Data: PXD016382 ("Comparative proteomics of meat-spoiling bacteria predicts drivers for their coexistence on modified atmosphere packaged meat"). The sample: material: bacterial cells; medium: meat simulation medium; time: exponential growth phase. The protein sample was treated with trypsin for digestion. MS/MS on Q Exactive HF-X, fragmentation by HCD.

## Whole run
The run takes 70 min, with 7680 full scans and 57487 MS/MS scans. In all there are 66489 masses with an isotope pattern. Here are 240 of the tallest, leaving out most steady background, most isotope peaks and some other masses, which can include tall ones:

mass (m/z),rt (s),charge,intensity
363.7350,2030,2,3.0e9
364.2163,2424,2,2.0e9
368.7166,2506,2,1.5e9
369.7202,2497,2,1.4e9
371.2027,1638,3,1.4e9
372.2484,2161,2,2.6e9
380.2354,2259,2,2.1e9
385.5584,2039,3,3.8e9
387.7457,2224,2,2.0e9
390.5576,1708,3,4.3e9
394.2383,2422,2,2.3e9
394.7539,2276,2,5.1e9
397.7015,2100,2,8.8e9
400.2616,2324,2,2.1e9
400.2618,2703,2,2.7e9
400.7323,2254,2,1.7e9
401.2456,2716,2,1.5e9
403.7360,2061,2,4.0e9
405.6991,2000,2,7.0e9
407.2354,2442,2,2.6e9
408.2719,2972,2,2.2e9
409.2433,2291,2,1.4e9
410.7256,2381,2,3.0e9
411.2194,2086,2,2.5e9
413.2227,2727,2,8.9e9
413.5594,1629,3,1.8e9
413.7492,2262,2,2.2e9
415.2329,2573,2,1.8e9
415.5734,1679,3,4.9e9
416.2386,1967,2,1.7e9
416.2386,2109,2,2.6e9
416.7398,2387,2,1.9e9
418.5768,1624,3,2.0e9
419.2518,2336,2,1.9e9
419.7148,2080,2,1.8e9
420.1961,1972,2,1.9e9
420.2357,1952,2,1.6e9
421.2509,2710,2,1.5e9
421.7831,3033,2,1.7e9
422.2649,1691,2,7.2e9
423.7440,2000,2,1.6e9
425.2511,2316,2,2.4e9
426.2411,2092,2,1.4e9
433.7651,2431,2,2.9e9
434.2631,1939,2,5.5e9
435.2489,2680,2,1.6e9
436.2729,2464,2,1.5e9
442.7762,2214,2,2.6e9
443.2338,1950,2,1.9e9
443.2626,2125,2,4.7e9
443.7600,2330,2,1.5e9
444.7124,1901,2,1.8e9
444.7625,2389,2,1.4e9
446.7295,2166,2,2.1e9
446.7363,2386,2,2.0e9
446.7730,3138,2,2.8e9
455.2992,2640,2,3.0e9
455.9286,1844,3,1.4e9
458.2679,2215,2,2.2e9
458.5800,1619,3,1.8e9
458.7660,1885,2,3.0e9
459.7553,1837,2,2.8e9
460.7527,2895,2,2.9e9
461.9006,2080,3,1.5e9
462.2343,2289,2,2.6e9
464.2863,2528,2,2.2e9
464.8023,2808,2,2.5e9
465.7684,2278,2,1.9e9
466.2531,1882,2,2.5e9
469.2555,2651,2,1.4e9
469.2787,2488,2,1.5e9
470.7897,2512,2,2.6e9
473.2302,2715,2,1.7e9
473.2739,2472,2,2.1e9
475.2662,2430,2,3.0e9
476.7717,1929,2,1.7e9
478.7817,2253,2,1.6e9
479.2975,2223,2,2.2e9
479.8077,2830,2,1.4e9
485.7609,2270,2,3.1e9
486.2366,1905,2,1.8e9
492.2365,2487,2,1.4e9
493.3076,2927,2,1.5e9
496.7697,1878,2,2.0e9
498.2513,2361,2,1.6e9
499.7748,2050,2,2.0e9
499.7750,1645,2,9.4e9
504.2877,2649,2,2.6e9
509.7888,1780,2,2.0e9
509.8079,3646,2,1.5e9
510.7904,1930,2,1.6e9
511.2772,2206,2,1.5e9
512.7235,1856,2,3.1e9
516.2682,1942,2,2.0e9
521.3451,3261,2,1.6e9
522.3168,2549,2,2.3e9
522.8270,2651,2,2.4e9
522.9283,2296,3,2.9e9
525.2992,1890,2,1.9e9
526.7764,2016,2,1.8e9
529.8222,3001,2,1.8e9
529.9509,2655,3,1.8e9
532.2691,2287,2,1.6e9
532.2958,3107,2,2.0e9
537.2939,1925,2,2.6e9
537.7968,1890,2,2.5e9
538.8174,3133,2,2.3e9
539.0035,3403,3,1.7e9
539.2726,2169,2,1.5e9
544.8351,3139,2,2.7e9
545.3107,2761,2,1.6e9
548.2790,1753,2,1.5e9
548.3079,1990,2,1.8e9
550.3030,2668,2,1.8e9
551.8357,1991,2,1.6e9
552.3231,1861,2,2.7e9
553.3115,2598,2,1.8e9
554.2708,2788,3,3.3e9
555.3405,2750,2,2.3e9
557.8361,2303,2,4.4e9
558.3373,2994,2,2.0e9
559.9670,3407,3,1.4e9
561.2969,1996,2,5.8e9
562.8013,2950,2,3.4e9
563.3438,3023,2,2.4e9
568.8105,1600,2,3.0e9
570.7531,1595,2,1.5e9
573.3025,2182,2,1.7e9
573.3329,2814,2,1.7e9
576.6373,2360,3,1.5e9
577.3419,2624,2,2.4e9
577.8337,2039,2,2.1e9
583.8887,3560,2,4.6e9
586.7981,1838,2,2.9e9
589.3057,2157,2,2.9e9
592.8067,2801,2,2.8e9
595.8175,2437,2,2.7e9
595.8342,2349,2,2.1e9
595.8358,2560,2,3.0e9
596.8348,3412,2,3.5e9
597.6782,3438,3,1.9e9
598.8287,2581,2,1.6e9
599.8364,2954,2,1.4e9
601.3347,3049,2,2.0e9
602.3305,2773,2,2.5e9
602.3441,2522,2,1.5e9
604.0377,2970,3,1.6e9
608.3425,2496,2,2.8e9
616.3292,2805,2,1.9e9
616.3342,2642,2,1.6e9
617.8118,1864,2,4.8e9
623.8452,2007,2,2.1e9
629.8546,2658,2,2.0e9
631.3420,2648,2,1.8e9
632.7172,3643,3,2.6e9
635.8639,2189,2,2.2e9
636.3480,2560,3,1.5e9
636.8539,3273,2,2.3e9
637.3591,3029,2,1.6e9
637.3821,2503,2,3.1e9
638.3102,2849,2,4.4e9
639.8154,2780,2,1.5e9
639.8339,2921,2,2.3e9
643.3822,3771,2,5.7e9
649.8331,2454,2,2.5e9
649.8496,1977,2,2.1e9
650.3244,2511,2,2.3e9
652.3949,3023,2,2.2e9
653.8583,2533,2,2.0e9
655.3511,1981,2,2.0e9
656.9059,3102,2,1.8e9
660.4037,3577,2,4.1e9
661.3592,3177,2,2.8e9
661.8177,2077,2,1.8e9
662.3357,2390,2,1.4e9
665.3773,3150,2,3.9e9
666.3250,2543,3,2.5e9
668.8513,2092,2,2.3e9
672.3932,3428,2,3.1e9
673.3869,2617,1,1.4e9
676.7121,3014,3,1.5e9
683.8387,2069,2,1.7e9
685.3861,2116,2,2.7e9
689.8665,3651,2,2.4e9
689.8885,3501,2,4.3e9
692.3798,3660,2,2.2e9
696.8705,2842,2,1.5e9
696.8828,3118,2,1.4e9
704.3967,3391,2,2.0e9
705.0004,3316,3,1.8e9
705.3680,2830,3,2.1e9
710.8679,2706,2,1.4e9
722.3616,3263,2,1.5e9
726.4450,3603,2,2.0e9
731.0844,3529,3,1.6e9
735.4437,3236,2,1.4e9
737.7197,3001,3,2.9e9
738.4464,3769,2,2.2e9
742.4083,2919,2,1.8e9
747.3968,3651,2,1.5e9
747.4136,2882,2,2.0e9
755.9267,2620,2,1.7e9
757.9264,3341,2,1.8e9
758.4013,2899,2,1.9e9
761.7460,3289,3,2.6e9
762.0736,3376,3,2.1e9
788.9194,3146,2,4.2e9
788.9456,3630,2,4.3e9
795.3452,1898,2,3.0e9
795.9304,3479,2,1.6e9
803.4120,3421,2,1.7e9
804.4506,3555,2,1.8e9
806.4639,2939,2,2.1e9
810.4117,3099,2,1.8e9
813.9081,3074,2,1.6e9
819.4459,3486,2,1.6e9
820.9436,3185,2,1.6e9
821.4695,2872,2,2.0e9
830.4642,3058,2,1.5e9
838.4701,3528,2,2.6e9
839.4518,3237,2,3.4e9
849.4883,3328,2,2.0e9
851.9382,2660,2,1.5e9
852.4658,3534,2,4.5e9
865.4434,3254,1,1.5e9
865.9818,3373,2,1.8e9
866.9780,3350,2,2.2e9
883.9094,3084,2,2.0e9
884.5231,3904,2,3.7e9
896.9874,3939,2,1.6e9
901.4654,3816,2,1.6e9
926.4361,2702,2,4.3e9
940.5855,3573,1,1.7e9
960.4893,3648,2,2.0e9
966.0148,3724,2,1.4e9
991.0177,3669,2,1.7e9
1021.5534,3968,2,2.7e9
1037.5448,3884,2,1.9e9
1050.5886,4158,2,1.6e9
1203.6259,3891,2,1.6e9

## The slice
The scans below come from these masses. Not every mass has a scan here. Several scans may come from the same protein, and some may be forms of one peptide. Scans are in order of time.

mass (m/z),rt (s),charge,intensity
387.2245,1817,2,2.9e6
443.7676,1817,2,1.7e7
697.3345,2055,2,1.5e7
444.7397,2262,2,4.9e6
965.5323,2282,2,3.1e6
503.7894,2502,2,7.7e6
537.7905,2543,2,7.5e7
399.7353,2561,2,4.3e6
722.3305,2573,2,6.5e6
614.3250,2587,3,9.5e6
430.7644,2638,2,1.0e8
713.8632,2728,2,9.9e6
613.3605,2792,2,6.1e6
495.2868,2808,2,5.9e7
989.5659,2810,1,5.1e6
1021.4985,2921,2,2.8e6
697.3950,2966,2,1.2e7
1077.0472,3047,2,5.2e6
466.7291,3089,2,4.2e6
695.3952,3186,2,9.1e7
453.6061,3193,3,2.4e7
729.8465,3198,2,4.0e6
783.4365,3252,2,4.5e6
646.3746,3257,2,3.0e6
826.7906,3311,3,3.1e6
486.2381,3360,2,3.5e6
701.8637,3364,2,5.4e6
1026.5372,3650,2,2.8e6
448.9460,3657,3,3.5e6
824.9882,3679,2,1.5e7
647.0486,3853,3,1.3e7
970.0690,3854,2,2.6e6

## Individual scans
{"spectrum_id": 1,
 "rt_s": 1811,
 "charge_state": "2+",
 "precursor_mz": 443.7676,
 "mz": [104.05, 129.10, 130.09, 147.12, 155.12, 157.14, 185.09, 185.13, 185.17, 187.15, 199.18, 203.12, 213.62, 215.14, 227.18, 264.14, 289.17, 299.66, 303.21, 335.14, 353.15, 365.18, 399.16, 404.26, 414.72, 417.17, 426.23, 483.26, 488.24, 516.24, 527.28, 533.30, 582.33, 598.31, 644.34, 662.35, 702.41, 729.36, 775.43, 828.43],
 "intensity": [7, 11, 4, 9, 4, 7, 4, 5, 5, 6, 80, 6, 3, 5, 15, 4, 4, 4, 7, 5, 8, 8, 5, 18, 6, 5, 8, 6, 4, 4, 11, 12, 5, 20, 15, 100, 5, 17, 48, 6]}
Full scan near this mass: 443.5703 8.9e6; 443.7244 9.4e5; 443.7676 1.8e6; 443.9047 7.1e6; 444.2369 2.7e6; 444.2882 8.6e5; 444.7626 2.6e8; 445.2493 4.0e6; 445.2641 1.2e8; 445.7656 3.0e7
Fragment assignments: 147.12 -> y1 | 702.41 -> y6 | 185.13 -> b2 | 130.09 -> y1-NH3 | 157.14 -> a2
Proposed sequence: LAAIAHYK
Conf.: 80%
Source protein: phosphomevalonate kinase (PmvaK, A0A1D2KFS0), if the peptide is right

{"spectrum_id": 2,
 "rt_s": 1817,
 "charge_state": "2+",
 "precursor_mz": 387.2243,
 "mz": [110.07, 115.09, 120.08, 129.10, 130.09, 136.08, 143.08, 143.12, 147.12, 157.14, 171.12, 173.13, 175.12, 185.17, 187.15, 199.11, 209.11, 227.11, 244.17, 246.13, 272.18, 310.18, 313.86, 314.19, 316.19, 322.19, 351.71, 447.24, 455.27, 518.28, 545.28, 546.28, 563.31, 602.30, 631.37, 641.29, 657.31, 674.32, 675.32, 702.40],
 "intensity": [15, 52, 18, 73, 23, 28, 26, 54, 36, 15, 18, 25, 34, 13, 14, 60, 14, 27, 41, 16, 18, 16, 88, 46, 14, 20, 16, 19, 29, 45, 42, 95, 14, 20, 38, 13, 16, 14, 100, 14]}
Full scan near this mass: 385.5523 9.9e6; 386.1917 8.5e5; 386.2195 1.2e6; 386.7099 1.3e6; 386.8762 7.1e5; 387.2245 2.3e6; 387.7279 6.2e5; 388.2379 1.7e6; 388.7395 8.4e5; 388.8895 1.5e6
Fragment assignments: 147.12 -> y1 | 310.18 -> y2 | 447.24 -> y3 | 518.28 -> y4 | 631.37 -> y5 | 316.19 -> y5++ | 702.40 -> y6 | 351.71 -> y6++ | 143.08 -> b2 | 129.10 -> y1-H2O | 130.09 -> y1-NH3 | 115.09 -> a2 | 322.19 -> int(IAH) | 110.07 -> H immonium | 136.08 -> Y immonium
Proposed sequence: AAIAHYK
Conf.: 99%
Source protein: phosphomevalonate kinase (PmvaK, A0A1D2KFS0)

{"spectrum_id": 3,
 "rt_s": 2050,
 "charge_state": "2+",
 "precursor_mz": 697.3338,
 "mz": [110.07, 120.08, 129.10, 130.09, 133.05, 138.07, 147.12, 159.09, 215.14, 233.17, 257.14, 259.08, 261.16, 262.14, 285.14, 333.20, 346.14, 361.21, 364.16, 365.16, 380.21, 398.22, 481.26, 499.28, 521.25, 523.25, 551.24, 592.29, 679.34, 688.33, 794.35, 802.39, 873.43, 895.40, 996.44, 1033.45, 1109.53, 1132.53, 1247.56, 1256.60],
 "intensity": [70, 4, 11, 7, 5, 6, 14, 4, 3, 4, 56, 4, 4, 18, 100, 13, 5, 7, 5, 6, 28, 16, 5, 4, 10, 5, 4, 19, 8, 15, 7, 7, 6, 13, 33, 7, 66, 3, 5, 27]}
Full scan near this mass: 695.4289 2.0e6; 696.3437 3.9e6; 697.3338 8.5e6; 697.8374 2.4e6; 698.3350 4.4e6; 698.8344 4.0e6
Fragment assignments: 147.12 -> y1 | 262.14 -> y2 | 361.21 -> y3 | 521.25 -> y4 | 592.29 -> y5 | 794.35 -> y7 | 895.40 -> y8 | 996.44 -> y9 | 1109.53 -> y10 | 1256.60 -> y11 | 285.14 -> b2 | 398.22 -> b3 | 499.28 -> b4 | 802.39 -> b7 | 873.43 -> b8 | 1033.45 -> b9 | 1132.53 -> b10 | 1247.56 -> b11 | 129.10 -> y1-H2O | 130.09 -> y1-NH3 | 380.21 -> b3-H2O | 481.26 -> b4-H2O | 257.14 -> a2 | 688.33 -> precursor-H2O++ | 215.14 -> int(LT) | 233.17 -> int(FL-CO) | 261.16 -> int(FL) | 110.07 -> H immonium | 120.08 -> F immonium | 133.05 -> C(cam) immonium
Proposed sequence: HFLTTSDAC(cam)VDK
Conf.: 99%
Source protein: phosphomevalonate kinase (PmvaK, A0A1D2KFS0)

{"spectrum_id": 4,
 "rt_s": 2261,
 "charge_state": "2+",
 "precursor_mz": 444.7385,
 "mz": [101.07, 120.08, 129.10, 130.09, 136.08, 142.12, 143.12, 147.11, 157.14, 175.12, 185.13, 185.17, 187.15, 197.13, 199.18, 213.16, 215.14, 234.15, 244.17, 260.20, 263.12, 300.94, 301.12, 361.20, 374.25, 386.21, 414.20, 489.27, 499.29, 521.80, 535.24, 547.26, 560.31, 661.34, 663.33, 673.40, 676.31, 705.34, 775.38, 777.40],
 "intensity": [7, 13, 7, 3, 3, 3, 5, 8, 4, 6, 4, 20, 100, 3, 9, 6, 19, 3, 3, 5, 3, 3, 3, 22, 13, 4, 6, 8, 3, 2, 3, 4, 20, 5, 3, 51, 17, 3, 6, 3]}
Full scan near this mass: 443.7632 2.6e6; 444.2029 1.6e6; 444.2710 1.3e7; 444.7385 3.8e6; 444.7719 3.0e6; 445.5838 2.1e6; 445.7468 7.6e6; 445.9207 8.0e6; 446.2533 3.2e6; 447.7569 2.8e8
Fragment assignments: 175.12 -> y1 | 361.20 -> y2 | 676.31 -> y5 | 775.38 -> y6 | 213.16 -> b2 | 185.17 -> a2
Proposed sequence: IVEADWR
Conf.: 98%
Source protein: Putative DNA polymerase III subunit epsilon (BTBSAS_20074, A0A2X0QHY3)
Probable co-eluting peptide: TIIADGGIK/2 at m/z 444.27, with 147.11 -> y1 | 215.14 -> b2 | 260.20 -> y2 | 374.25 -> y4 | 489.27 -> y5 | 560.31 -> y6 | 673.40 -> y7

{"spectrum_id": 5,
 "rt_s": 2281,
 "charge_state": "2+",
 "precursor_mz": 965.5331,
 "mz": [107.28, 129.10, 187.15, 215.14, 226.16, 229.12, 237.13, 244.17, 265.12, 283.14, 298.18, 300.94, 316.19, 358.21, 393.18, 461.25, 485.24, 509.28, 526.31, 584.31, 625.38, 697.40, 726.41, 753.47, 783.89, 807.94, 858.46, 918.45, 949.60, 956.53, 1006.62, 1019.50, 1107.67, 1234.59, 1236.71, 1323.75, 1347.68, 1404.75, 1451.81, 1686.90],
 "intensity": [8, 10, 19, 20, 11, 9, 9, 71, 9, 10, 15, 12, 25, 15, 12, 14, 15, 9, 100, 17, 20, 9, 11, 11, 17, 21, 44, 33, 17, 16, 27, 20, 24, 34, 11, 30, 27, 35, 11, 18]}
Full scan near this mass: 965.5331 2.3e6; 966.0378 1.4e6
Fragment assignments: 244.17 -> y2 | 358.21 -> y3 | 526.31 -> y5 | 625.38 -> y6 | 753.47 -> y7 | 949.60 -> y9 | 1006.62 -> y10 | 1107.67 -> y11 | 1236.71 -> y12 | 1323.75 -> y13 | 1451.81 -> y14 | 726.41 -> y14++ | 807.94 -> y15++ | 858.46 -> y16++ | 215.14 -> b2 | 316.19 -> b3 | 1404.75 -> b13 | 1686.90 -> b16 | 129.10 -> y1-H2O | 226.16 -> y2-H2O | 509.28 -> y5-NH3 | 298.18 -> b3-H2O | 461.25 -> b4-H2O | 187.15 -> a2 | 956.53 -> precursor-H2O++ | 237.13 -> int(TY-CO) | 265.12 -> int(TY) | 283.14 -> int(PAN) | 393.18 -> int(TYQ)
Proposed sequence: TITYQSETGPVKVPANPK
Conf.: 99%
Source protein: ABC transporter substrate-binding protein (BTBSAS_10010, A0A1D2KS97)

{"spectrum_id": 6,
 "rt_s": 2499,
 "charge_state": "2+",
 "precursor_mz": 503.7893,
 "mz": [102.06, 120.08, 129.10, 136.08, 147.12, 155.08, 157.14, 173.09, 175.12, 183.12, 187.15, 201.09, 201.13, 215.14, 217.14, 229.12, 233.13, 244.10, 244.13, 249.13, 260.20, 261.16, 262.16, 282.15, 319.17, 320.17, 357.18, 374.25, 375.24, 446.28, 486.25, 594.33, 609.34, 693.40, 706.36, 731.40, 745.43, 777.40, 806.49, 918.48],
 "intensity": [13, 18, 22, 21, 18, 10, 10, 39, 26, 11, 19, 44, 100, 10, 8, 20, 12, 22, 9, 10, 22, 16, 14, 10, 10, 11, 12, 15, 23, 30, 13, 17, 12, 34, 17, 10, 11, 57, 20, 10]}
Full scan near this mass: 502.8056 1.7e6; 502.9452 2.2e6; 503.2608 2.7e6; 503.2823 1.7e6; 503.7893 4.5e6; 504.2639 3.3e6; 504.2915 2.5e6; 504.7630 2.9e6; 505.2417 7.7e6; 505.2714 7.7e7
Fragment assignments: 147.12 -> y1 | 261.16 -> y2 | 374.25 -> y3 | 693.40 -> y6 | 806.49 -> y7 | 201.09 -> b2 | 129.10 -> y1-H2O | 244.13 -> y2-NH3 | 173.09 -> a2 | 320.17 -> int(GYV) | 102.06 -> E immonium | 136.08 -> Y immonium
Proposed sequence: AEIGYVLNK
Conf.: 99%
Source protein: N-acetyltransferase (ynaD, A0A1D2KWN8)

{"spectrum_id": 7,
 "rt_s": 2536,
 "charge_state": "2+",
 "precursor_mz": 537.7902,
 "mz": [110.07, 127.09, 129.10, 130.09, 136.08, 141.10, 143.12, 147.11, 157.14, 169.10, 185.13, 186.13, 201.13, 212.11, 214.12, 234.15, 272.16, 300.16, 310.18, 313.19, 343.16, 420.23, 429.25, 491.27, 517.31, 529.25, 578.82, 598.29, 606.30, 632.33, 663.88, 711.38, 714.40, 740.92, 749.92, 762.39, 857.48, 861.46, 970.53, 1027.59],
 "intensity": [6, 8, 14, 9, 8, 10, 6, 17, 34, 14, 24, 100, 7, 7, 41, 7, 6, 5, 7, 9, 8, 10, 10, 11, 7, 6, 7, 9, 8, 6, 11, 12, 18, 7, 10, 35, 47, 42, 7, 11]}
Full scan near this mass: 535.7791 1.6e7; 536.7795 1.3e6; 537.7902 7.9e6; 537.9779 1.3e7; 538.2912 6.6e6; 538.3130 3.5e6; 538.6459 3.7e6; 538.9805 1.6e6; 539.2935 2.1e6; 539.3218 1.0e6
Fragment assignments: 147.11 -> y1 | 234.15 -> y2 | 420.23 -> y3 | 491.27 -> y4 | 606.30 -> y5 | 762.39 -> y7 | 861.46 -> y8 | 214.12 -> b2 | 313.19 -> b3 | 129.10 -> y1-H2O | 130.09 -> y1-NH3 | 186.13 -> a2 | 343.16 -> int(GVDA)
Proposed sequence: NVVGVDAWSK
Conf.: 99%
Source protein: ABC transporter substrate-binding protein (BTBSAS_10010, A0A1D2KS97)
Probable co-eluting peptide: IATGLEGLPKDEQIK/3 at m/z 537.98, with 185.13 -> b2 | 517.31 -> y4 | 632.33 -> y5 | 857.48 -> y7 | 1027.59 -> y9

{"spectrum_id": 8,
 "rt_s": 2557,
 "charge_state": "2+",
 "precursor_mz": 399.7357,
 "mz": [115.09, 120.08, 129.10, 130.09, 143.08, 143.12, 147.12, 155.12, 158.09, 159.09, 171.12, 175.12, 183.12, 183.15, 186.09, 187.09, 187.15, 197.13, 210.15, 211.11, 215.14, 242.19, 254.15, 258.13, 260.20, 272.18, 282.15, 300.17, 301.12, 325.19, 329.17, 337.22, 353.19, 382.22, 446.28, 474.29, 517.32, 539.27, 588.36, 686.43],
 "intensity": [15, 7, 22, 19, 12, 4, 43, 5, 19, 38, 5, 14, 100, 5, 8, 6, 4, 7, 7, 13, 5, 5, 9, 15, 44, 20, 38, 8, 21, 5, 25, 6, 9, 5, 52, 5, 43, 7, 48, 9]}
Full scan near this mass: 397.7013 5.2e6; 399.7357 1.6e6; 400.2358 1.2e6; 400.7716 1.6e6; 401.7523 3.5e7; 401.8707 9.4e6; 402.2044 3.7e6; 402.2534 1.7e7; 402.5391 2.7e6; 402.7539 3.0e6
Fragment assignments: 147.12 -> y1 | 260.20 -> y2 | 446.28 -> y3 | 517.32 -> y4 | 588.36 -> y5 | 211.11 -> b2 | 282.15 -> b3 | 353.19 -> b4 | 539.27 -> b5 | 129.10 -> y1-H2O | 130.09 -> y1-NH3 | 242.19 -> y2-H2O | 183.12 -> a2 | 254.15 -> a3 | 325.19 -> a4 | 115.09 -> int(AA-CO) | 143.08 -> int(AA) | 143.12 -> int(VA-CO) | 171.12 -> int(VA) | 258.13 -> int(AW) | 272.18 -> int(WI-CO) | 300.17 -> int(WI) | 329.17 -> int(AAW) | 159.09 -> W immonium
Proposed sequence: (pyro)-EVAAWIK
Conf.: 75%
Source protein: ABC transporter substrate-binding protein (BTBSAS_10010, A0A1D2KS97), if the peptide is right

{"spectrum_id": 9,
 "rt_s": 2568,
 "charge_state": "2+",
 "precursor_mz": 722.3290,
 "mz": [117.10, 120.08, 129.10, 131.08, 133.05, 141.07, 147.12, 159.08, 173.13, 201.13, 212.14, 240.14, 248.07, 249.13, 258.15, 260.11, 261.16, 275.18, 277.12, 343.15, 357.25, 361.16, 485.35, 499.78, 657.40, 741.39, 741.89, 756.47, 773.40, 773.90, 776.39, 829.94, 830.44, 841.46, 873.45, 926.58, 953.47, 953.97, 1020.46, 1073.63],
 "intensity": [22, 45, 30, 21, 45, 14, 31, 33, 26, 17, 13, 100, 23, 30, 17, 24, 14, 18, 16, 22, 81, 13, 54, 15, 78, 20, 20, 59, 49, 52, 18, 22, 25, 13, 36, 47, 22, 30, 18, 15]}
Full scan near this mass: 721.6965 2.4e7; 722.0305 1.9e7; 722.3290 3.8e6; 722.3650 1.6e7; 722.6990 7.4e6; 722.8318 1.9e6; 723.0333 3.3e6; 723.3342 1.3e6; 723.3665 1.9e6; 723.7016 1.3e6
Fragment assignments: none made
Proposed sequence: no confident match

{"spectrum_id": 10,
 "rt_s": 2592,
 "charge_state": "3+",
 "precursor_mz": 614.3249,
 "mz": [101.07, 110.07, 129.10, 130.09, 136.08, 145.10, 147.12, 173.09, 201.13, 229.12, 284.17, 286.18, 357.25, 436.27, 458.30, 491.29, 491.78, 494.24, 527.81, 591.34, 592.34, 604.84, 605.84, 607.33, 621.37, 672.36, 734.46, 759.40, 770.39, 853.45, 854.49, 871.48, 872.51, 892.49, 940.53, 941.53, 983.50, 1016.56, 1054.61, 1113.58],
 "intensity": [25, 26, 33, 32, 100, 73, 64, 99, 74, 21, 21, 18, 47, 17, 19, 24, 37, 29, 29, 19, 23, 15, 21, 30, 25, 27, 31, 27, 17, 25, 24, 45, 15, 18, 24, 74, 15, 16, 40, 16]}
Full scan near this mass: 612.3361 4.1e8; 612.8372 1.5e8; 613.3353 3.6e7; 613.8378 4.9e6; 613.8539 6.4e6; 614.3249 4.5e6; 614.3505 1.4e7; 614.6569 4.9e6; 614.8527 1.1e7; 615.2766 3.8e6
Fragment assignments: 147.12 -> y1 | 672.36 -> y6 | 759.40 -> y7 | 173.09 -> b2 | 286.18 -> b3 | 983.50 -> b9 | 129.10 -> y1-H2O | 130.09 -> y1-NH3 | 145.10 -> a2 | 136.08 -> Y immonium
Proposed sequence: TALKDGYYAVSPEEIGK
Conf.: 90%
Source protein: ABC transporter substrate-binding protein (BTBSAS_10010, A0A1D2KS97)
Probable co-eluting peptide: DIQHLYTPIK/2 at m/z 614.35, with 229.12 -> b2 | 357.25 -> y3 | 458.30 -> y4 | 494.24 -> b4 | 607.33 -> b5 | 621.37 -> y5 | 734.46 -> y6 | 770.39 -> b6

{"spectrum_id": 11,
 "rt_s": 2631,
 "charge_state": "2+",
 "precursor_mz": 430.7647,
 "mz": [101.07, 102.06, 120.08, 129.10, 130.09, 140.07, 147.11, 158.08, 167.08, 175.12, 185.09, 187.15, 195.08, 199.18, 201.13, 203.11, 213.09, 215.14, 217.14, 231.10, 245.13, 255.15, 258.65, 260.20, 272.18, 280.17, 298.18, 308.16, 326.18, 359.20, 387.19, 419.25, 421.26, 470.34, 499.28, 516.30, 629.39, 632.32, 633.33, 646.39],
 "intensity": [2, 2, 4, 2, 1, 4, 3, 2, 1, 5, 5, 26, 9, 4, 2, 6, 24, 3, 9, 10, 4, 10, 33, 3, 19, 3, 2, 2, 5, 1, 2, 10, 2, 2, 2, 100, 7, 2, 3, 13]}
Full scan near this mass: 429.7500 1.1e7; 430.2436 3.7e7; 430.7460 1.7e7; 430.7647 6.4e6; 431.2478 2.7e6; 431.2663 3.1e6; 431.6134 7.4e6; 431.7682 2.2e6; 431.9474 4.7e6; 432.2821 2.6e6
Fragment assignments: none made
Proposed sequence: no confident match

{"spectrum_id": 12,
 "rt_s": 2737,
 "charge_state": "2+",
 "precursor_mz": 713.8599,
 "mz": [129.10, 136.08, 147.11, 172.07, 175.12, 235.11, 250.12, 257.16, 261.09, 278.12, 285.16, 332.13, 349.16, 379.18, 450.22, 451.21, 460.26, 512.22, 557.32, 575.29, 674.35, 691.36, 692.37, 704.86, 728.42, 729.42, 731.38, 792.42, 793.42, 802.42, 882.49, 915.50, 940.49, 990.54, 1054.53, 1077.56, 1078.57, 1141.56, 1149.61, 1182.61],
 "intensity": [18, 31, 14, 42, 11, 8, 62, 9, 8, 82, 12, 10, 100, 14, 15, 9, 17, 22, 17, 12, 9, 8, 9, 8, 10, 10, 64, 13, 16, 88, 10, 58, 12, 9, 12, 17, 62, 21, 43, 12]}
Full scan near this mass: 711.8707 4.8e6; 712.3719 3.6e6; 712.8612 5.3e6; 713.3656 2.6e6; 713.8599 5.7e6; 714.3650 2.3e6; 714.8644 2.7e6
Fragment assignments: 175.12 -> y1 | 460.26 -> y4 | 575.29 -> y5 | 674.35 -> y6 | 731.38 -> y7 | 802.42 -> y8 | 915.50 -> y9 | 1078.57 -> y10 | 1149.61 -> y11 | 278.12 -> b2 | 349.16 -> b3 | 512.22 -> b4 | 261.09 -> b2-NH3 | 332.13 -> b3-NH3 | 250.12 -> a2 | 704.86 -> precursor-H2O++ | 235.11 -> int(YA) | 136.08 -> Y immonium
Proposed sequence: NYAYIAGVDEVGR
Conf.: 99%
Source protein: Ribonuclease HII (rnhB, A0A1D2LY78)
Probable co-eluting peptide: GNISNFTQLAGM(ox)R/2 at m/z 712.86, with 172.07 -> b2 | 285.16 -> b3 | 379.18 -> y3 | 450.22 -> y4 | 691.36 -> y6 | 792.42 -> y7

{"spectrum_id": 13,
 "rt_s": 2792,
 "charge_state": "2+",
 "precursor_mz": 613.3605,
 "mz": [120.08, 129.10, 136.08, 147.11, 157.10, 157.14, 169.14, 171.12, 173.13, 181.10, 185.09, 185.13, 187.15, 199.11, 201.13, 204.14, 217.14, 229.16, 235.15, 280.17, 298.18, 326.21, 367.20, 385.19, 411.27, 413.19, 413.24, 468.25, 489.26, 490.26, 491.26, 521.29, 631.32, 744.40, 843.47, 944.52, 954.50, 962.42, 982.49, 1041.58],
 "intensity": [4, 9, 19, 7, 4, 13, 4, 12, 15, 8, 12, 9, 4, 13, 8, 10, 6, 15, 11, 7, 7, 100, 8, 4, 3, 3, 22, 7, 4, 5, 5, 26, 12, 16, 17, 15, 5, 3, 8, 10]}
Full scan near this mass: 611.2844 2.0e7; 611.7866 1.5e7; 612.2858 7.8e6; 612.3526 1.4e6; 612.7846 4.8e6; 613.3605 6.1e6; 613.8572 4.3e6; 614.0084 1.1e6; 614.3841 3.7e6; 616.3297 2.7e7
Fragment assignments: 147.11 -> y1 | 204.14 -> y2 | 367.20 -> y3 | 468.25 -> y4 | 631.32 -> y5 | 744.40 -> y6 | 843.47 -> y7 | 944.52 -> y8 | 1041.58 -> y9 | 521.29 -> y9++ | 185.13 -> b2 | 129.10 -> y1-H2O | 157.14 -> a2 | 280.17 -> int(PTV-H2O) | 298.18 -> int(PTV) | 411.27 -> int(PTVL) | 136.08 -> Y immonium
Proposed sequence: IAPTVLYTYGK
Conf.: 90%
Source protein: ABC transporter substrate-binding protein (BTBSAS_10010, A0A1D2KS97)

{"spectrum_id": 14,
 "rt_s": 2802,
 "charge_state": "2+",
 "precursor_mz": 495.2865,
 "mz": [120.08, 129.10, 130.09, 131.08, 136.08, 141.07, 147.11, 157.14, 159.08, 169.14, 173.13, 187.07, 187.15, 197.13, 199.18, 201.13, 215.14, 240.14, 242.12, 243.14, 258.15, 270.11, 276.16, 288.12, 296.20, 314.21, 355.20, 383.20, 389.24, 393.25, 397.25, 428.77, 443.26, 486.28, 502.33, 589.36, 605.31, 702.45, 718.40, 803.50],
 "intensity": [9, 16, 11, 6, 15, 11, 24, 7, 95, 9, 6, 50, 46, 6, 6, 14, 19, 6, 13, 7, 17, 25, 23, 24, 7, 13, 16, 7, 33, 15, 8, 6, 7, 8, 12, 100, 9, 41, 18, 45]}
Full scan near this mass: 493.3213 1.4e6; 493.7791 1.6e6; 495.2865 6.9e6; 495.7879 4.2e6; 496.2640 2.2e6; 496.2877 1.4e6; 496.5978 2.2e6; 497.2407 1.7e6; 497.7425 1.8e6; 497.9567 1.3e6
Fragment assignments: 147.11 -> y1 | 276.16 -> y2 | 389.24 -> y3 | 502.33 -> y4 | 589.36 -> y5 | 702.45 -> y6 | 803.50 -> y7 | 187.07 -> b2 | 288.12 -> b3 | 129.10 -> y1-H2O | 130.09 -> y1-NH3 | 258.15 -> y2-H2O | 393.25 -> y7-H2O++ | 428.77 -> y8-H2O++ | 270.11 -> b3-H2O | 383.20 -> b4-H2O | 159.08 -> a2 | 486.28 -> precursor-H2O++ | 173.13 -> int(IS-CO) | 187.15 -> int(TI-CO) | 197.13 -> int(TI-H2O) | 201.13 -> int(IS) | 215.14 -> int(TI) | 243.14 -> int(LE) | 296.20 -> int(ISI-H2O) | 314.21 -> int(ISI) | 443.26 -> int(SILE)
Proposed sequence: DATISILEK
Conf.: 99%
Source protein: ABC transporter substrate-binding protein (BTBSAS_10010, A0A1D2KS97)

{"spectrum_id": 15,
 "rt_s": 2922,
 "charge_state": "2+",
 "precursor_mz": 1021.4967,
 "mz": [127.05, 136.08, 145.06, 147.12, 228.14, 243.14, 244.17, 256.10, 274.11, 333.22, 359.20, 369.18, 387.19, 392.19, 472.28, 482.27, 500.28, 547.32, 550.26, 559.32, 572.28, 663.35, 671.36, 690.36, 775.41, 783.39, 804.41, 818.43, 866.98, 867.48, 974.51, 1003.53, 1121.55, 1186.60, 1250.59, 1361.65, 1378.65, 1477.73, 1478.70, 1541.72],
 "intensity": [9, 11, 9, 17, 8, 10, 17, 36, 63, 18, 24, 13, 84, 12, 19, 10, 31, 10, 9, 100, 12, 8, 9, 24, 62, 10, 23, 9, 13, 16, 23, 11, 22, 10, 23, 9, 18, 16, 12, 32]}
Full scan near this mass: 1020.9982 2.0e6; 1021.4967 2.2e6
Fragment assignments: 147.12 -> y1 | 333.22 -> y3 | 559.32 -> y5 | 690.36 -> y6 | 804.41 -> y7 | 974.51 -> y9 | 1121.55 -> y10 | 1250.59 -> y11 | 1378.65 -> y12 | 1541.72 -> y13 | 145.06 -> b2 | 274.11 -> b3 | 387.19 -> b4 | 500.28 -> b5 | 663.35 -> b6 | 1186.60 -> y11-CH4SO | 1477.73 -> y13-CH4SO | 127.05 -> b2-H2O | 256.10 -> b3-H2O | 369.18 -> b4-H2O | 482.27 -> b5-H2O | 359.20 -> a4 | 472.28 -> a5 | 228.14 -> int(LN) | 243.14 -> int(EI) | 136.08 -> Y immonium
Proposed sequence: GSEIIYQEM(ox)GLNMPESVK at M+1
Conf.: 99%
Source protein: ABC transporter substrate-binding protein (BTBSAS_10010, A0A1D2KS97)

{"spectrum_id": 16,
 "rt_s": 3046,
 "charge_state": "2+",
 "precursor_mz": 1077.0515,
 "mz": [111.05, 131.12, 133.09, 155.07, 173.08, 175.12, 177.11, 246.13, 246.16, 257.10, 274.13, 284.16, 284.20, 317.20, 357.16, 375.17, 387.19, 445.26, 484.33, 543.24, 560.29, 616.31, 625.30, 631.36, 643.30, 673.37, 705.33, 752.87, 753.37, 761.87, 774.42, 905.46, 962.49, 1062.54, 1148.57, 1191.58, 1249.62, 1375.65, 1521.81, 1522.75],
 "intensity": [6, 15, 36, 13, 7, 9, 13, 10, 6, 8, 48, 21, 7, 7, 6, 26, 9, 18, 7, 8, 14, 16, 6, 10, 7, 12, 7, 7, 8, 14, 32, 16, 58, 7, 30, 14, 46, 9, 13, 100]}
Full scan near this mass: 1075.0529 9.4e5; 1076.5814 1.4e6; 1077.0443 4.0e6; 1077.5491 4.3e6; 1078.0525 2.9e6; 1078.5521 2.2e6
Fragment assignments: 387.19 -> b4
Proposed sequence: GSEIIYQEMGLNMPESVKK
Conf.: 60%
Source protein: ABC transporter substrate-binding protein (BTBSAS_10010, A0A1D2KS97), if the peptide is right

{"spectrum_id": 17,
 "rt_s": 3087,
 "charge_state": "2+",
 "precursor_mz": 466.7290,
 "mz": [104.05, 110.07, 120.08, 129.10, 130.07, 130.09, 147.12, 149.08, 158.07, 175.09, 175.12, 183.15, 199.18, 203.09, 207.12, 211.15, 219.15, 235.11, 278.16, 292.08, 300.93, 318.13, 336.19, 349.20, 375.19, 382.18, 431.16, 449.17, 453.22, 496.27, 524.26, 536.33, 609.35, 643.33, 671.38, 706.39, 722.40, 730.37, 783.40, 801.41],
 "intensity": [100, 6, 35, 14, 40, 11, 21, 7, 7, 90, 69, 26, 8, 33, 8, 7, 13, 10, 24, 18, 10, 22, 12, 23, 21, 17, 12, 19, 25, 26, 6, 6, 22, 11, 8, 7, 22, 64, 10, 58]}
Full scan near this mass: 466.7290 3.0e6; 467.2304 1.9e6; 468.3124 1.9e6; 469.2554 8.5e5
Fragment assignments: 147.12 -> y1 | 278.16 -> y2 | 349.20 -> y3 | 496.27 -> y4 | 643.33 -> y5 | 730.37 -> y6 | 801.41 -> y7 | 203.09 -> b2 | 129.10 -> y1-H2O | 130.09 -> y1-NH3 | 783.40 -> y7-H2O | 175.09 -> a2 | 207.12 -> int(SF-CO) | 235.11 -> int(SF) | 382.18 -> int(SFF) | 453.22 -> int(ASFF) | 104.05 -> M immonium | 120.08 -> F immonium
Proposed sequence: MASFFAMK
Conf.: 99%
Source protein: Putative DNA polymerase III subunit epsilon (BTBSAS_20074, A0A2X0QHY3)

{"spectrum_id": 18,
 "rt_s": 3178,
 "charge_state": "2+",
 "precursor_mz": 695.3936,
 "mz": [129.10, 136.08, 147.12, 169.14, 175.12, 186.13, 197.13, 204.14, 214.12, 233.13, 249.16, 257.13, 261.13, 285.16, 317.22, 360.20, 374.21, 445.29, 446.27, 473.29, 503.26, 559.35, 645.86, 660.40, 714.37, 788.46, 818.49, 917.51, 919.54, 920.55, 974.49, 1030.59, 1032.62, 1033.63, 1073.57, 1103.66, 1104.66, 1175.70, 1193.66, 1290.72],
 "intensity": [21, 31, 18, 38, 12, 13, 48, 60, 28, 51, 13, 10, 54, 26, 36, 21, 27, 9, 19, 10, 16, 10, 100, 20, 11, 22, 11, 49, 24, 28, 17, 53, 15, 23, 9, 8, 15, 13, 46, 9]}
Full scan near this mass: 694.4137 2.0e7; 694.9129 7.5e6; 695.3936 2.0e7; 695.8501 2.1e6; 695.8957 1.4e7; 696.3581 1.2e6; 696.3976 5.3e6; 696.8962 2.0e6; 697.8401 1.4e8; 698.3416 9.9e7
Fragment assignments: 147.12 -> y1 | 204.14 -> y2 | 317.22 -> y3 | 446.27 -> y4 | 559.35 -> y5 | 660.40 -> y6 | 788.46 -> y7 | 917.51 -> y8 | 1030.59 -> y9 | 1193.66 -> y10 | 1290.72 -> y11 | 645.86 -> y11++ | 197.13 -> b2 | 360.20 -> b3 | 473.29 -> b4 | 1073.57 -> b9 | 129.10 -> y1-H2O | 186.13 -> y2-H2O | 169.14 -> a2 | 445.29 -> a4 | 233.13 -> int(PY-CO) | 261.13 -> int(PY) | 374.21 -> int(PYL) | 503.26 -> int(PYLE) | 136.08 -> Y immonium
Proposed sequence: VPYLEQTLEIGK
Conf.: 99%
Source protein: ABC transporter substrate-binding protein (BTBSAS_10010, A0A1D2KS97)

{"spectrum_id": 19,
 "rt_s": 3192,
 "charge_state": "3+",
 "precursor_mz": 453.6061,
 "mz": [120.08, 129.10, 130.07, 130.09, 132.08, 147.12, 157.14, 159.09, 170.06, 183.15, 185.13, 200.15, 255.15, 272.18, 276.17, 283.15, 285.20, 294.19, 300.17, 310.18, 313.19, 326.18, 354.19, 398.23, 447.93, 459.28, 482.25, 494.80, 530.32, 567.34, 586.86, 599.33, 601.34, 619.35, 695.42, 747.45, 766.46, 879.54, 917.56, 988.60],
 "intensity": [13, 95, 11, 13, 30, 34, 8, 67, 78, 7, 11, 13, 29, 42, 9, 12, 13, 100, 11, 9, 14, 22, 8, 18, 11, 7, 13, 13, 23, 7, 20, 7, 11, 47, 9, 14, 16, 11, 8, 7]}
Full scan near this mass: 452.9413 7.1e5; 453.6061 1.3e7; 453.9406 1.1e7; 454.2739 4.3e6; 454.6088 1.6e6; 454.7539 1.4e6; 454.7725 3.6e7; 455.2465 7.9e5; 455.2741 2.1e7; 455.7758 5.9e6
Fragment assignments: 147.12 -> y1 | 294.19 -> y2 | 619.35 -> y5 | 310.18 -> y5++ | 747.45 -> y6 | 917.56 -> y8 | 459.28 -> y8++ | 988.60 -> y9 | 494.80 -> y9++ | 530.32 -> y10++ | 586.86 -> y11++ | 300.17 -> b2 | 129.10 -> y1-H2O | 130.09 -> y1-NH3 | 276.17 -> y2-H2O | 601.34 -> y5-H2O | 272.18 -> a2 | 447.93 -> precursor-NH3+++ | 157.14 -> int(LA-CO) | 185.13 -> int(LA) | 313.19 -> int(LAAG) | 326.18 -> int(PLD) | 120.08 -> F immonium | 159.09 -> W immonium
Proposed sequence: WLAAGIKPLDFK
Conf.: 99%
Source protein: phosphomevalonate kinase (PmvaK, A0A1D2KFS0)

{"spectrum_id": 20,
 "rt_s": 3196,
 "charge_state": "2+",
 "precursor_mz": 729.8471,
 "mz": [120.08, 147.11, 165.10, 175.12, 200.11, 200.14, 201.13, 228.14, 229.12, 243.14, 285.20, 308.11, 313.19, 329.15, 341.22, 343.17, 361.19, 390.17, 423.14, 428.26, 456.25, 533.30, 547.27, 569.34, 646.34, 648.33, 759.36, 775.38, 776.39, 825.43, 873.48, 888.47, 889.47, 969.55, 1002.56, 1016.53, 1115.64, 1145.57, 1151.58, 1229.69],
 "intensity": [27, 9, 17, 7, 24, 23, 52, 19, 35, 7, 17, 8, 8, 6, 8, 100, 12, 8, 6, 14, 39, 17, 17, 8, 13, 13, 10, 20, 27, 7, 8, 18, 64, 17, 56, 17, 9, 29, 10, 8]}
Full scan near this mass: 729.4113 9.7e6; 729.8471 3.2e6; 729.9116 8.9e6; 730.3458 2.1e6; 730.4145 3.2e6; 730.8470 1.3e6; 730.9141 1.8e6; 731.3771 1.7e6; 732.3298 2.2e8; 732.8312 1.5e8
Fragment assignments: 147.11 -> y1 | 873.48 -> y7 | 1151.58 -> y9 | 308.11 -> b2 | 423.14 -> b3 | 120.08 -> F immonium
Proposed sequence: FC(cam)DYSYYSILK
Conf.: 90%
Source protein: N-acetyltransferase (ynaD, A0A1D2KWN8)
Probable co-eluting peptide: DINIILQDGSIEK/2 at m/z 729.41, with 229.12 -> b2 | 343.17 -> b3 | 456.25 -> b4 | 533.30 -> y5 | 569.34 -> b5 | 648.33 -> y6 | 776.39 -> y7 | 889.47 -> y8 | 1002.56 -> y9 | 1115.64 -> y10 | 1229.69 -> y11

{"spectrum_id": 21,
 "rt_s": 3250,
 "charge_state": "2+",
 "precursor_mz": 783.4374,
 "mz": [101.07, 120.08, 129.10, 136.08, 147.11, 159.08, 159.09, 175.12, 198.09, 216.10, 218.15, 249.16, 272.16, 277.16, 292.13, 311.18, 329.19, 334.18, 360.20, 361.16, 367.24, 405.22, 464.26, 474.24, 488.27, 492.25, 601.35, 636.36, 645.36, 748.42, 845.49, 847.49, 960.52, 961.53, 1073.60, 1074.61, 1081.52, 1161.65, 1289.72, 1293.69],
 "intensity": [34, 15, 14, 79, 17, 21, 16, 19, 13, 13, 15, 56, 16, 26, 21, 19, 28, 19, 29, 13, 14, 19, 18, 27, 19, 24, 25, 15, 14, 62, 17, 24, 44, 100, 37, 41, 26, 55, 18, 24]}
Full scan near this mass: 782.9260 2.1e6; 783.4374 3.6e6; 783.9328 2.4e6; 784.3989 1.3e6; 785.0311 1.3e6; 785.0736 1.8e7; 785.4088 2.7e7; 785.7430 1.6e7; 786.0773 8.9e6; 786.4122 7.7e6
Fragment assignments: 175.12 -> y1 | 360.20 -> y3 | 488.27 -> y4 | 601.35 -> y5 | 748.42 -> y6 | 847.49 -> y7 | 961.53 -> y8 | 1161.65 -> y10 | 1289.72 -> y11 | 645.36 -> y11++ | 277.16 -> b2 | 405.22 -> b3 | 492.25 -> b4 | 636.36 -> y11-H2O++ | 474.24 -> b4-H2O | 249.16 -> a2 | 464.26 -> a4 | 198.09 -> int(QS-H2O) | 216.10 -> int(QS) | 292.13 -> int(YQ) | 101.07 -> Q immonium | 120.08 -> F immonium | 136.08 -> Y immonium
Proposed sequence: LYQSINVFLQGQR
Conf.: 99%
Source protein: Putative DNA polymerase III subunit epsilon (BTBSAS_20074, A0A2X0QHY3)
Probable co-eluting peptide: SALGYIDTVNEAIAK/2 at m/z 782.93, with 147.11 -> y1 | 159.08 -> b2 | 218.15 -> y2 | 272.16 -> b3 | 329.19 -> b4 | 845.49 -> y8 | 960.52 -> y9 | 1073.60 -> y10 | 1293.69 -> y12

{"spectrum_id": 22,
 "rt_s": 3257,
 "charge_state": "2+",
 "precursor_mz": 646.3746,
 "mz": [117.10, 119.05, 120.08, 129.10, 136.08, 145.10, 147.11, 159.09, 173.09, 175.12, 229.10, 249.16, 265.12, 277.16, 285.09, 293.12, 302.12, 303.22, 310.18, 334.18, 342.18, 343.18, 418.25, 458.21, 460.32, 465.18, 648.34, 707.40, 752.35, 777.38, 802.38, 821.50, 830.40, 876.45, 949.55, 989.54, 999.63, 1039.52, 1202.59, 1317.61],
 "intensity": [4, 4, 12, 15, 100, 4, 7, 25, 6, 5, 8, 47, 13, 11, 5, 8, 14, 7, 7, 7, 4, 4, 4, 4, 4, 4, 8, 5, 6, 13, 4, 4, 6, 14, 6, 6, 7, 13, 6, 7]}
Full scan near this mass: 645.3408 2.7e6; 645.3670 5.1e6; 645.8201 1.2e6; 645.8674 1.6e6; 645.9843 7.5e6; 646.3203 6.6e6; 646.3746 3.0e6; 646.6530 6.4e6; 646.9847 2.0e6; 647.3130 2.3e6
Fragment assignments: 147.11 -> y1 | 460.32 -> y4 | 999.63 -> y9 | 293.12 -> b2 | 265.12 -> a2 | 136.08 -> Y immonium
Proposed sequence: YENAQILSIIK
Conf.: 90%
Source protein: Ribonuclease HII (rnhB, A0A1D2LY78)

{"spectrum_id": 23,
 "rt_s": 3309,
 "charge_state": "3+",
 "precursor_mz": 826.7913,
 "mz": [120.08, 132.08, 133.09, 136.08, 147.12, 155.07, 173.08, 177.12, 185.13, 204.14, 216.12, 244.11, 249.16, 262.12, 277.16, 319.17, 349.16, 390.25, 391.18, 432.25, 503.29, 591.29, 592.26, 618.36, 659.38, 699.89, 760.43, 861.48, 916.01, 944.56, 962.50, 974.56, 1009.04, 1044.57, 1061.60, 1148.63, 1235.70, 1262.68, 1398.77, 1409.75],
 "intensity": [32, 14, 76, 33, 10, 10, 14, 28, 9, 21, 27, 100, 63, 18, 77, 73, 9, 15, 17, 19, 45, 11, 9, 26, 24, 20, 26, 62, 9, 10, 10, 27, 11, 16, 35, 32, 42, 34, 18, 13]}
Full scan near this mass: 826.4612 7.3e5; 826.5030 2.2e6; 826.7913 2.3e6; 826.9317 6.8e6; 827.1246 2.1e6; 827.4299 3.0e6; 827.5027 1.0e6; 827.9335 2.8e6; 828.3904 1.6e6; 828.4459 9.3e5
Fragment assignments: 944.56 -> y9 | 1235.70 -> y12 | 618.36 -> y12++ | 1398.77 -> y13 | 699.89 -> y13++ | 916.01 -> y17++ | 1009.04 -> y19++ | 1044.57 -> y20++ | 277.16 -> b2 | 390.25 -> b3 | 249.16 -> a2 | 136.08 -> Y immonium
Proposed sequence: LYIAGEYAVVYPGHSAILTAVNR at M+1
Conf.: 90%
Source protein: phosphomevalonate kinase (PmvaK, A0A1D2KFS0)

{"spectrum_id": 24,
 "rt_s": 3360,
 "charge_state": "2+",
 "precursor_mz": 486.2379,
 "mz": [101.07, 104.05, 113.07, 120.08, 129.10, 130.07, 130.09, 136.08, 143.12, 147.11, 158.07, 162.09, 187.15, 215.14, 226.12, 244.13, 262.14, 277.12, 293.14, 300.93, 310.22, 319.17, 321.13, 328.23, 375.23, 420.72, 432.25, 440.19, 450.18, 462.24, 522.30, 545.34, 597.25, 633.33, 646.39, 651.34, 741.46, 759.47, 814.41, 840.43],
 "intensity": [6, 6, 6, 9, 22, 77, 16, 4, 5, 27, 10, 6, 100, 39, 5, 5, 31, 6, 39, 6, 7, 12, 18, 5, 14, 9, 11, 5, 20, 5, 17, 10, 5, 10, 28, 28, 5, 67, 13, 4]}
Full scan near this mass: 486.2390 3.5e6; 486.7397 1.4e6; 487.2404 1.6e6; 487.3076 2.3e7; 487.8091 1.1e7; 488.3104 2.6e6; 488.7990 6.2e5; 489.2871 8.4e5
Fragment assignments: 147.11 -> y1 | 262.14 -> y2 | 375.23 -> y3 | 522.30 -> y4 | 651.34 -> y5 | 321.13 -> b2 | 450.18 -> b3 | 597.25 -> b4 | 129.10 -> y1-H2O | 130.09 -> y1-NH3 | 244.13 -> y2-H2O | 633.33 -> y5-H2O | 293.14 -> a2 | 104.05 -> M immonium | 120.08 -> F immonium
Proposed sequence: (ac)-MFEFIDK
Conf.: 60%
Other possibilities: (ac)-MEFFIDK [15%]

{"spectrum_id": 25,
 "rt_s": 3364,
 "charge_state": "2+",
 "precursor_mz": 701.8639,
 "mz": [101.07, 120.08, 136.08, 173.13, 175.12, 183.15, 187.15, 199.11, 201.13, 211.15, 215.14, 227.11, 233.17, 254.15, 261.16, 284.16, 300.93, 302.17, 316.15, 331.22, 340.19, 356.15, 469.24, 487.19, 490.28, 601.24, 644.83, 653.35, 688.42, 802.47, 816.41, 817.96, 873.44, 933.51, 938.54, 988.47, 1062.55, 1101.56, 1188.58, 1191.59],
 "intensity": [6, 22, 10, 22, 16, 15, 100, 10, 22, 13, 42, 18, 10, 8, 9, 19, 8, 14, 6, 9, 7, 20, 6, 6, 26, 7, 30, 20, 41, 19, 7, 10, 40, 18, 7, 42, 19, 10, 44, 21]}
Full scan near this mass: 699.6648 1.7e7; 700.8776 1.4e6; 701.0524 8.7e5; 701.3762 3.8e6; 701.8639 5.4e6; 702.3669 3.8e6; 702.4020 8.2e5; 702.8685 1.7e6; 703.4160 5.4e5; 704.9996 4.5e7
Fragment assignments: 175.12 -> y1 | 490.28 -> y4 | 653.35 -> y5 | 816.41 -> y6 | 873.44 -> y7 | 988.47 -> y8 | 1101.56 -> y9 | 1188.58 -> y10 | 215.14 -> b2 | 302.17 -> b3 | 284.16 -> b3-H2O | 187.15 -> a2 | 173.13 -> int(LS-CO) | 201.13 -> int(LS) | 316.15 -> int(SLD) | 120.08 -> F immonium | 136.08 -> Y immonium
Proposed sequence: TLSLDGYYPFAR
Conf.: 99%
Source protein: Putative DNA polymerase III subunit epsilon (BTBSAS_20074, A0A2X0QHY3)
Probable co-eluting peptide: LPEEMNPFLGVR/2 at m/z 701.38, with 211.15 -> b2 | 331.22 -> y3 | 340.19 -> b3 | 469.24 -> b4 | 688.42 -> y6 | 802.47 -> y7 | 933.51 -> y8 | 1062.55 -> y9 | 1191.59 -> y10

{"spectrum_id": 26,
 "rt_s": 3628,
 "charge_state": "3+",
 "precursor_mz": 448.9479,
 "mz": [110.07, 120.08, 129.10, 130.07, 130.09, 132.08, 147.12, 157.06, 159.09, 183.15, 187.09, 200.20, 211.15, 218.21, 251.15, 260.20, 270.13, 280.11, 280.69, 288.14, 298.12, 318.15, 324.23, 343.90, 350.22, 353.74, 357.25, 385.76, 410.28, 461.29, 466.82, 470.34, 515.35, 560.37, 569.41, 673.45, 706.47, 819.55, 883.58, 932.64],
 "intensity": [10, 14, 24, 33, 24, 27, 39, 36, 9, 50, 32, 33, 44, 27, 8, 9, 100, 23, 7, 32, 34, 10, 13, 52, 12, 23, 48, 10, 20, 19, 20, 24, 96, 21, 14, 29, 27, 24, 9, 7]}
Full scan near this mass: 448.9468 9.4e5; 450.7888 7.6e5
Fragment assignments: 147.12 -> y1 | 260.20 -> y2 | 357.25 -> y3 | 470.34 -> y4 | 569.41 -> y5 | 706.47 -> y6 | 353.74 -> y6++ | 819.55 -> y7 | 410.28 -> y7++ | 932.64 -> y8 | 466.82 -> y8++ | 515.35 -> y9++ | 343.90 -> y9+++ | 129.10 -> y1-H2O | 130.09 -> y1-NH3 | 298.12 -> b2-H2O | 288.14 -> a2 | 183.15 -> int(PL-CO) | 211.15 -> int(PL) | 251.15 -> int(LH) | 324.23 -> int(PLL) | 350.22 -> int(LHV) | 461.29 -> int(PLLH) | 560.37 -> int(PLLHV) | 673.45 -> int(PLLHVL) | 110.07 -> H immonium | 159.09 -> W immonium
Proposed sequence: EWPLLHVLPLK
Conf.: 99%
Source protein: phosphomevalonate kinase (PmvaK, A0A1D2KFS0)

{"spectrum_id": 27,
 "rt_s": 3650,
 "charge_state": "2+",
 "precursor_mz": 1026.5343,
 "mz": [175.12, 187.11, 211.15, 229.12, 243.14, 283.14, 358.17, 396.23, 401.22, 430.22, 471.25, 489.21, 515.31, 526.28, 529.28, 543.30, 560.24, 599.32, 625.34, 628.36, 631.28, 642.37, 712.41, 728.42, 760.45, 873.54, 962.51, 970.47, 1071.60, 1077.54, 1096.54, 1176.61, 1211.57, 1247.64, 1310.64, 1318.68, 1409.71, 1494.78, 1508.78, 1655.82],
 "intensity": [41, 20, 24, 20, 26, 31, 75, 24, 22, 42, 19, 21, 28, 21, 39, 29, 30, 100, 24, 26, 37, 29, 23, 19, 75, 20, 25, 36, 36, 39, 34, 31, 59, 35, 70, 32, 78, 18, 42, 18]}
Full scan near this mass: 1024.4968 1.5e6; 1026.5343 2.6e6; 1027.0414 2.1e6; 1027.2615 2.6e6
Fragment assignments: 175.12 -> y1 | 1096.54 -> y10 | 1211.57 -> y11 | 1310.64 -> y12 | 1409.71 -> y13 | 1508.78 -> y14 | 211.15 -> b2 | 396.23 -> b4 | 543.30 -> b5 | 642.37 -> b6 | 430.22 -> y4-H2O | 526.28 -> b5-NH3 | 625.34 -> b6-NH3 | 515.31 -> a5 | 283.14 -> int(PAN) | 529.28 -> int(PANFV) | 628.36 -> int(PANFVV)
Proposed sequence: LPANFVVVDFETTGLSADR at M+1
Conf.: 90%
Source protein: Putative DNA polymerase III subunit epsilon (BTBSAS_20074, A0A2X0QHY3)

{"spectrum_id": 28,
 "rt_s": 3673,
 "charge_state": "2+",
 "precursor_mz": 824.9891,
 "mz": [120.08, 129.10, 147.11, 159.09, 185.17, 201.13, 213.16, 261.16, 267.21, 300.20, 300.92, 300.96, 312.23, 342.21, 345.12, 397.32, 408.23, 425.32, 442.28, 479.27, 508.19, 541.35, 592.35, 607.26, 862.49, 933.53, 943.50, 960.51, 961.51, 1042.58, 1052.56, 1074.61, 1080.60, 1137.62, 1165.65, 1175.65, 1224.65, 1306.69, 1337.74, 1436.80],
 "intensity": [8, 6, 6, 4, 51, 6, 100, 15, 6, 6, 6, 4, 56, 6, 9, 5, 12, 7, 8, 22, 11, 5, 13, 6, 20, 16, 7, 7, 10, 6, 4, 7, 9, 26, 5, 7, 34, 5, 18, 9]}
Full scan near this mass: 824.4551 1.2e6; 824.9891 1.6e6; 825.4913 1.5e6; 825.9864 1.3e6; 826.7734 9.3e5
Fragment assignments: 147.11 -> y1 | 261.16 -> y2 | 408.23 -> y3 | 479.27 -> y4 | 592.35 -> y5 | 862.49 -> y8 | 933.53 -> y9 | 1080.60 -> y10 | 1137.62 -> y11 | 1224.65 -> y12 | 1337.74 -> y13 | 1436.80 -> y14 | 213.16 -> b2 | 312.23 -> b3 | 425.32 -> b4 | 129.10 -> y1-H2O | 185.17 -> a2 | 397.32 -> a4 | 201.13 -> int(LS) | 300.20 -> int(VLS) | 120.08 -> F immonium
Proposed sequence: IVVLSGFAGNVLAFNK
Conf.: 99%
Source protein: ABC transporter substrate-binding protein (BTBSAS_10010, A0A1D2KS97)

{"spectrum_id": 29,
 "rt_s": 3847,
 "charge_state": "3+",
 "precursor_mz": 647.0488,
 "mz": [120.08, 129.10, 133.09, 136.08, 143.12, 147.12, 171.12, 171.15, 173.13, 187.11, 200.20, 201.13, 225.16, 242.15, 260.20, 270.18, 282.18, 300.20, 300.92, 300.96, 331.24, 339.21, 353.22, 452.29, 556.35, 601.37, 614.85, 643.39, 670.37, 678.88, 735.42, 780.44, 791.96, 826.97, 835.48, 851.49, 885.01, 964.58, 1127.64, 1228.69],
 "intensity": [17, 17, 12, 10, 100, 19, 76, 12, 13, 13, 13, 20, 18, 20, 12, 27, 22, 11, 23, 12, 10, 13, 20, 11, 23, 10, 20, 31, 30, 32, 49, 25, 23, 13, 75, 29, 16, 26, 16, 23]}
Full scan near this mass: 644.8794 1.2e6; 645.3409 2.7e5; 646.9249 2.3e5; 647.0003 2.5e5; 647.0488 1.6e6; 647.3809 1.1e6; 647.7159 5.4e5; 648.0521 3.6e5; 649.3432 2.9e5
Fragment assignments: 147.12 -> y1 | 260.20 -> y2 | 331.24 -> y3 | 556.35 -> y5 | 643.39 -> y6 | 780.44 -> y7 | 851.49 -> y8 | 964.58 -> y9 | 1127.64 -> y10 | 1228.69 -> y11 | 614.85 -> y11++ | 678.88 -> y12++ | 735.42 -> y13++ | 791.96 -> y14++ | 835.48 -> y15++ | 885.01 -> y16++ | 171.12 -> b2 | 270.18 -> b3 | 129.10 -> y1-H2O | 670.37 -> y12-NH3++ | 826.97 -> y15-NH3++ | 339.21 -> b4-H2O | 452.29 -> b5-H2O | 143.12 -> a2 | 173.13 -> int(SL-CO) | 187.11 -> int(VS) | 201.13 -> int(SL) | 242.15 -> int(IQ) | 282.18 -> int(LVS-H2O) | 300.20 -> int(LVS) | 136.08 -> Y immonium
Proposed sequence: GLVSLIQTYLAHSPQALK
Conf.: 99%
Source protein: phosphomevalonate kinase (PmvaK, A0A1D2KFS0)

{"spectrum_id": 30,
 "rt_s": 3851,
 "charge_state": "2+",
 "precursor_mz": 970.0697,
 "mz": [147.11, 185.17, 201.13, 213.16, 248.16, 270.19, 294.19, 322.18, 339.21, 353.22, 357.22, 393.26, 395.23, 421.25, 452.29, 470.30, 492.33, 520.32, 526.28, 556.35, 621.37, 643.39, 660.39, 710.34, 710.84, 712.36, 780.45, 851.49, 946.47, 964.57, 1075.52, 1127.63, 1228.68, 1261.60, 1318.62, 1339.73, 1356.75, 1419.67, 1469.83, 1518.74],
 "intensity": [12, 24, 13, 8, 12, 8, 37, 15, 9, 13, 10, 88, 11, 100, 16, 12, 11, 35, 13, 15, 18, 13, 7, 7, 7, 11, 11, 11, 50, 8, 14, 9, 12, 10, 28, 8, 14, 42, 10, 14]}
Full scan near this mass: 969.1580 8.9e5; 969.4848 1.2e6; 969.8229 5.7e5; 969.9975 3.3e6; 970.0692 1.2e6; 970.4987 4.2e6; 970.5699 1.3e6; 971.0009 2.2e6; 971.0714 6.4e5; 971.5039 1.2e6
The same neutral mass as scan 29, in a different charge state and at about the same time. Shared peaks include that scan's y1, y5, y6, y7, y8, y9, y10 and y11.
Fragment assignments: 147.11 -> y1 | 556.35 -> y5 | 643.39 -> y6 | 780.45 -> y7 | 851.49 -> y8 | 964.57 -> y9 | 1127.63 -> y10 | 1228.68 -> y11 | 1356.75 -> y12 | 1469.83 -> y13 | 270.19 -> b3 | 357.22 -> b4 | 470.30 -> b5 | 339.21 -> b4-H2O | 452.29 -> b5-H2O
Proposed sequence: GLVSLIQTYLAHSPQALK
Conf.: 99%
Source protein: phosphomevalonate kinase (PmvaK, A0A1D2KFS0)

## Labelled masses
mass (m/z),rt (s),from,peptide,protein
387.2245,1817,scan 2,AAIAHYK,PmvaK
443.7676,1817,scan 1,LAAIAHYK (uncertain),"PmvaK, if the peptide is right"
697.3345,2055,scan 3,HFLTTSDAC(cam)VDK,PmvaK
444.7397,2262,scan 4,IVEADWR,Putative DNA polymerase III subunit epsilon (A0A2X0QHY3)
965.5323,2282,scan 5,TITYQSETGPVKVPANPK,ABC transporter substrate-binding protein (A0A1D2KS97)
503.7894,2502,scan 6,AEIGYVLNK,ynaD
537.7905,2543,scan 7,NVVGVDAWSK,ABC transporter substrate-binding protein (A0A1D2KS97)
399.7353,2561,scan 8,(pyro)-EVAAWIK (uncertain),"ABC transporter substrate-binding protein (A0A1D2KS97), if the peptide is right"
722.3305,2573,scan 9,unlabelled,-
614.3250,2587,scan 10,TALKDGYYAVSPEEIGK,ABC transporter substrate-binding protein (A0A1D2KS97)
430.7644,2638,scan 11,unlabelled,-
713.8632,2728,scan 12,NYAYIAGVDEVGR,rnhB
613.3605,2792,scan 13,IAPTVLYTYGK,ABC transporter substrate-binding protein (A0A1D2KS97)
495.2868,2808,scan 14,DATISILEK,ABC transporter substrate-binding protein (A0A1D2KS97)
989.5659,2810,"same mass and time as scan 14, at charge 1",DATISILEK,ABC transporter substrate-binding protein (A0A1D2KS97)
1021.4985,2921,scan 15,GSEIIYQEM(ox)GLNMPESVK at M+1,ABC transporter substrate-binding protein (A0A1D2KS97)
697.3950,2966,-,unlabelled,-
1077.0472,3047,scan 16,GSEIIYQEMGLNMPESVKK (uncertain),"ABC transporter substrate-binding protein (A0A1D2KS97), if the peptide is right"
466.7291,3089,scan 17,MASFFAMK,Putative DNA polymerase III subunit epsilon (A0A2X0QHY3)
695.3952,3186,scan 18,VPYLEQTLEIGK,ABC transporter substrate-binding protein (A0A1D2KS97)
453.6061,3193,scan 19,WLAAGIKPLDFK,PmvaK
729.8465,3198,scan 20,FC(cam)DYSYYSILK,ynaD
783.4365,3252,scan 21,LYQSINVFLQGQR,Putative DNA polymerase III subunit epsilon (A0A2X0QHY3)
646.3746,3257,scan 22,YENAQILSIIK,rnhB
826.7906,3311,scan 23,LYIAGEYAVVYPGHSAILTAVNR at M+1,PmvaK
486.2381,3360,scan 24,(ac)-MFEFIDK (uncertain),-
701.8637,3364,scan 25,TLSLDGYYPFAR,Putative DNA polymerase III subunit epsilon (A0A2X0QHY3)
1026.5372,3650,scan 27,LPANFVVVDFETTGLSADR at M+1,Putative DNA polymerase III subunit epsilon (A0A2X0QHY3)
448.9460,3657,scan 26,EWPLLHVLPLK,PmvaK
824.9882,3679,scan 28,IVVLSGFAGNVLAFNK,ABC transporter substrate-binding protein (A0A1D2KS97)
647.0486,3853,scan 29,GLVSLIQTYLAHSPQALK,PmvaK
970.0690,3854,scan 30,GLVSLIQTYLAHSPQALK,PmvaK

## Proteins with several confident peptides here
- Scans 2, 3, 19, 23, 26, 29 and 30: 6 peptides of phosphomevalonate kinase (PmvaK, A0A1D2KFS0). These scans cover residues 12-34, 145-151, 196-206, 225-254 and 336-347 of its 358 residues. Scan 1 may belong here too.
- Scans 4, 17, 21, 25 and 27: 5 peptides of Putative DNA polymerase III subunit epsilon (BTBSAS_20074, A0A2X0QHY3). These scans cover residues 30-48, 226-246, 251-262 and 338-344 of its 359 residues.
- Scans 5, 7, 10, 13, 14, 15, 18 and 28: 8 peptides of ABC transporter substrate-binding protein (BTBSAS_10010, A0A1D2KS97). These scans cover residues 38-55, 57-82, 128-150, 183-191, 206-223 and 225-241 of its 307 residues. Scans 8 and 16 may belong here too.
- Scans 6 and 20: 2 peptides of N-acetyltransferase (ynaD, A0A1D2KWN8). These scans cover residues 100-108 and 172-182 of its 186 residues.
- Scans 12 and 22: 2 peptides of Ribonuclease HII (rnhB, A0A1D2LY78). These scans cover residues 71-83 and 177-187 of its 257 residues.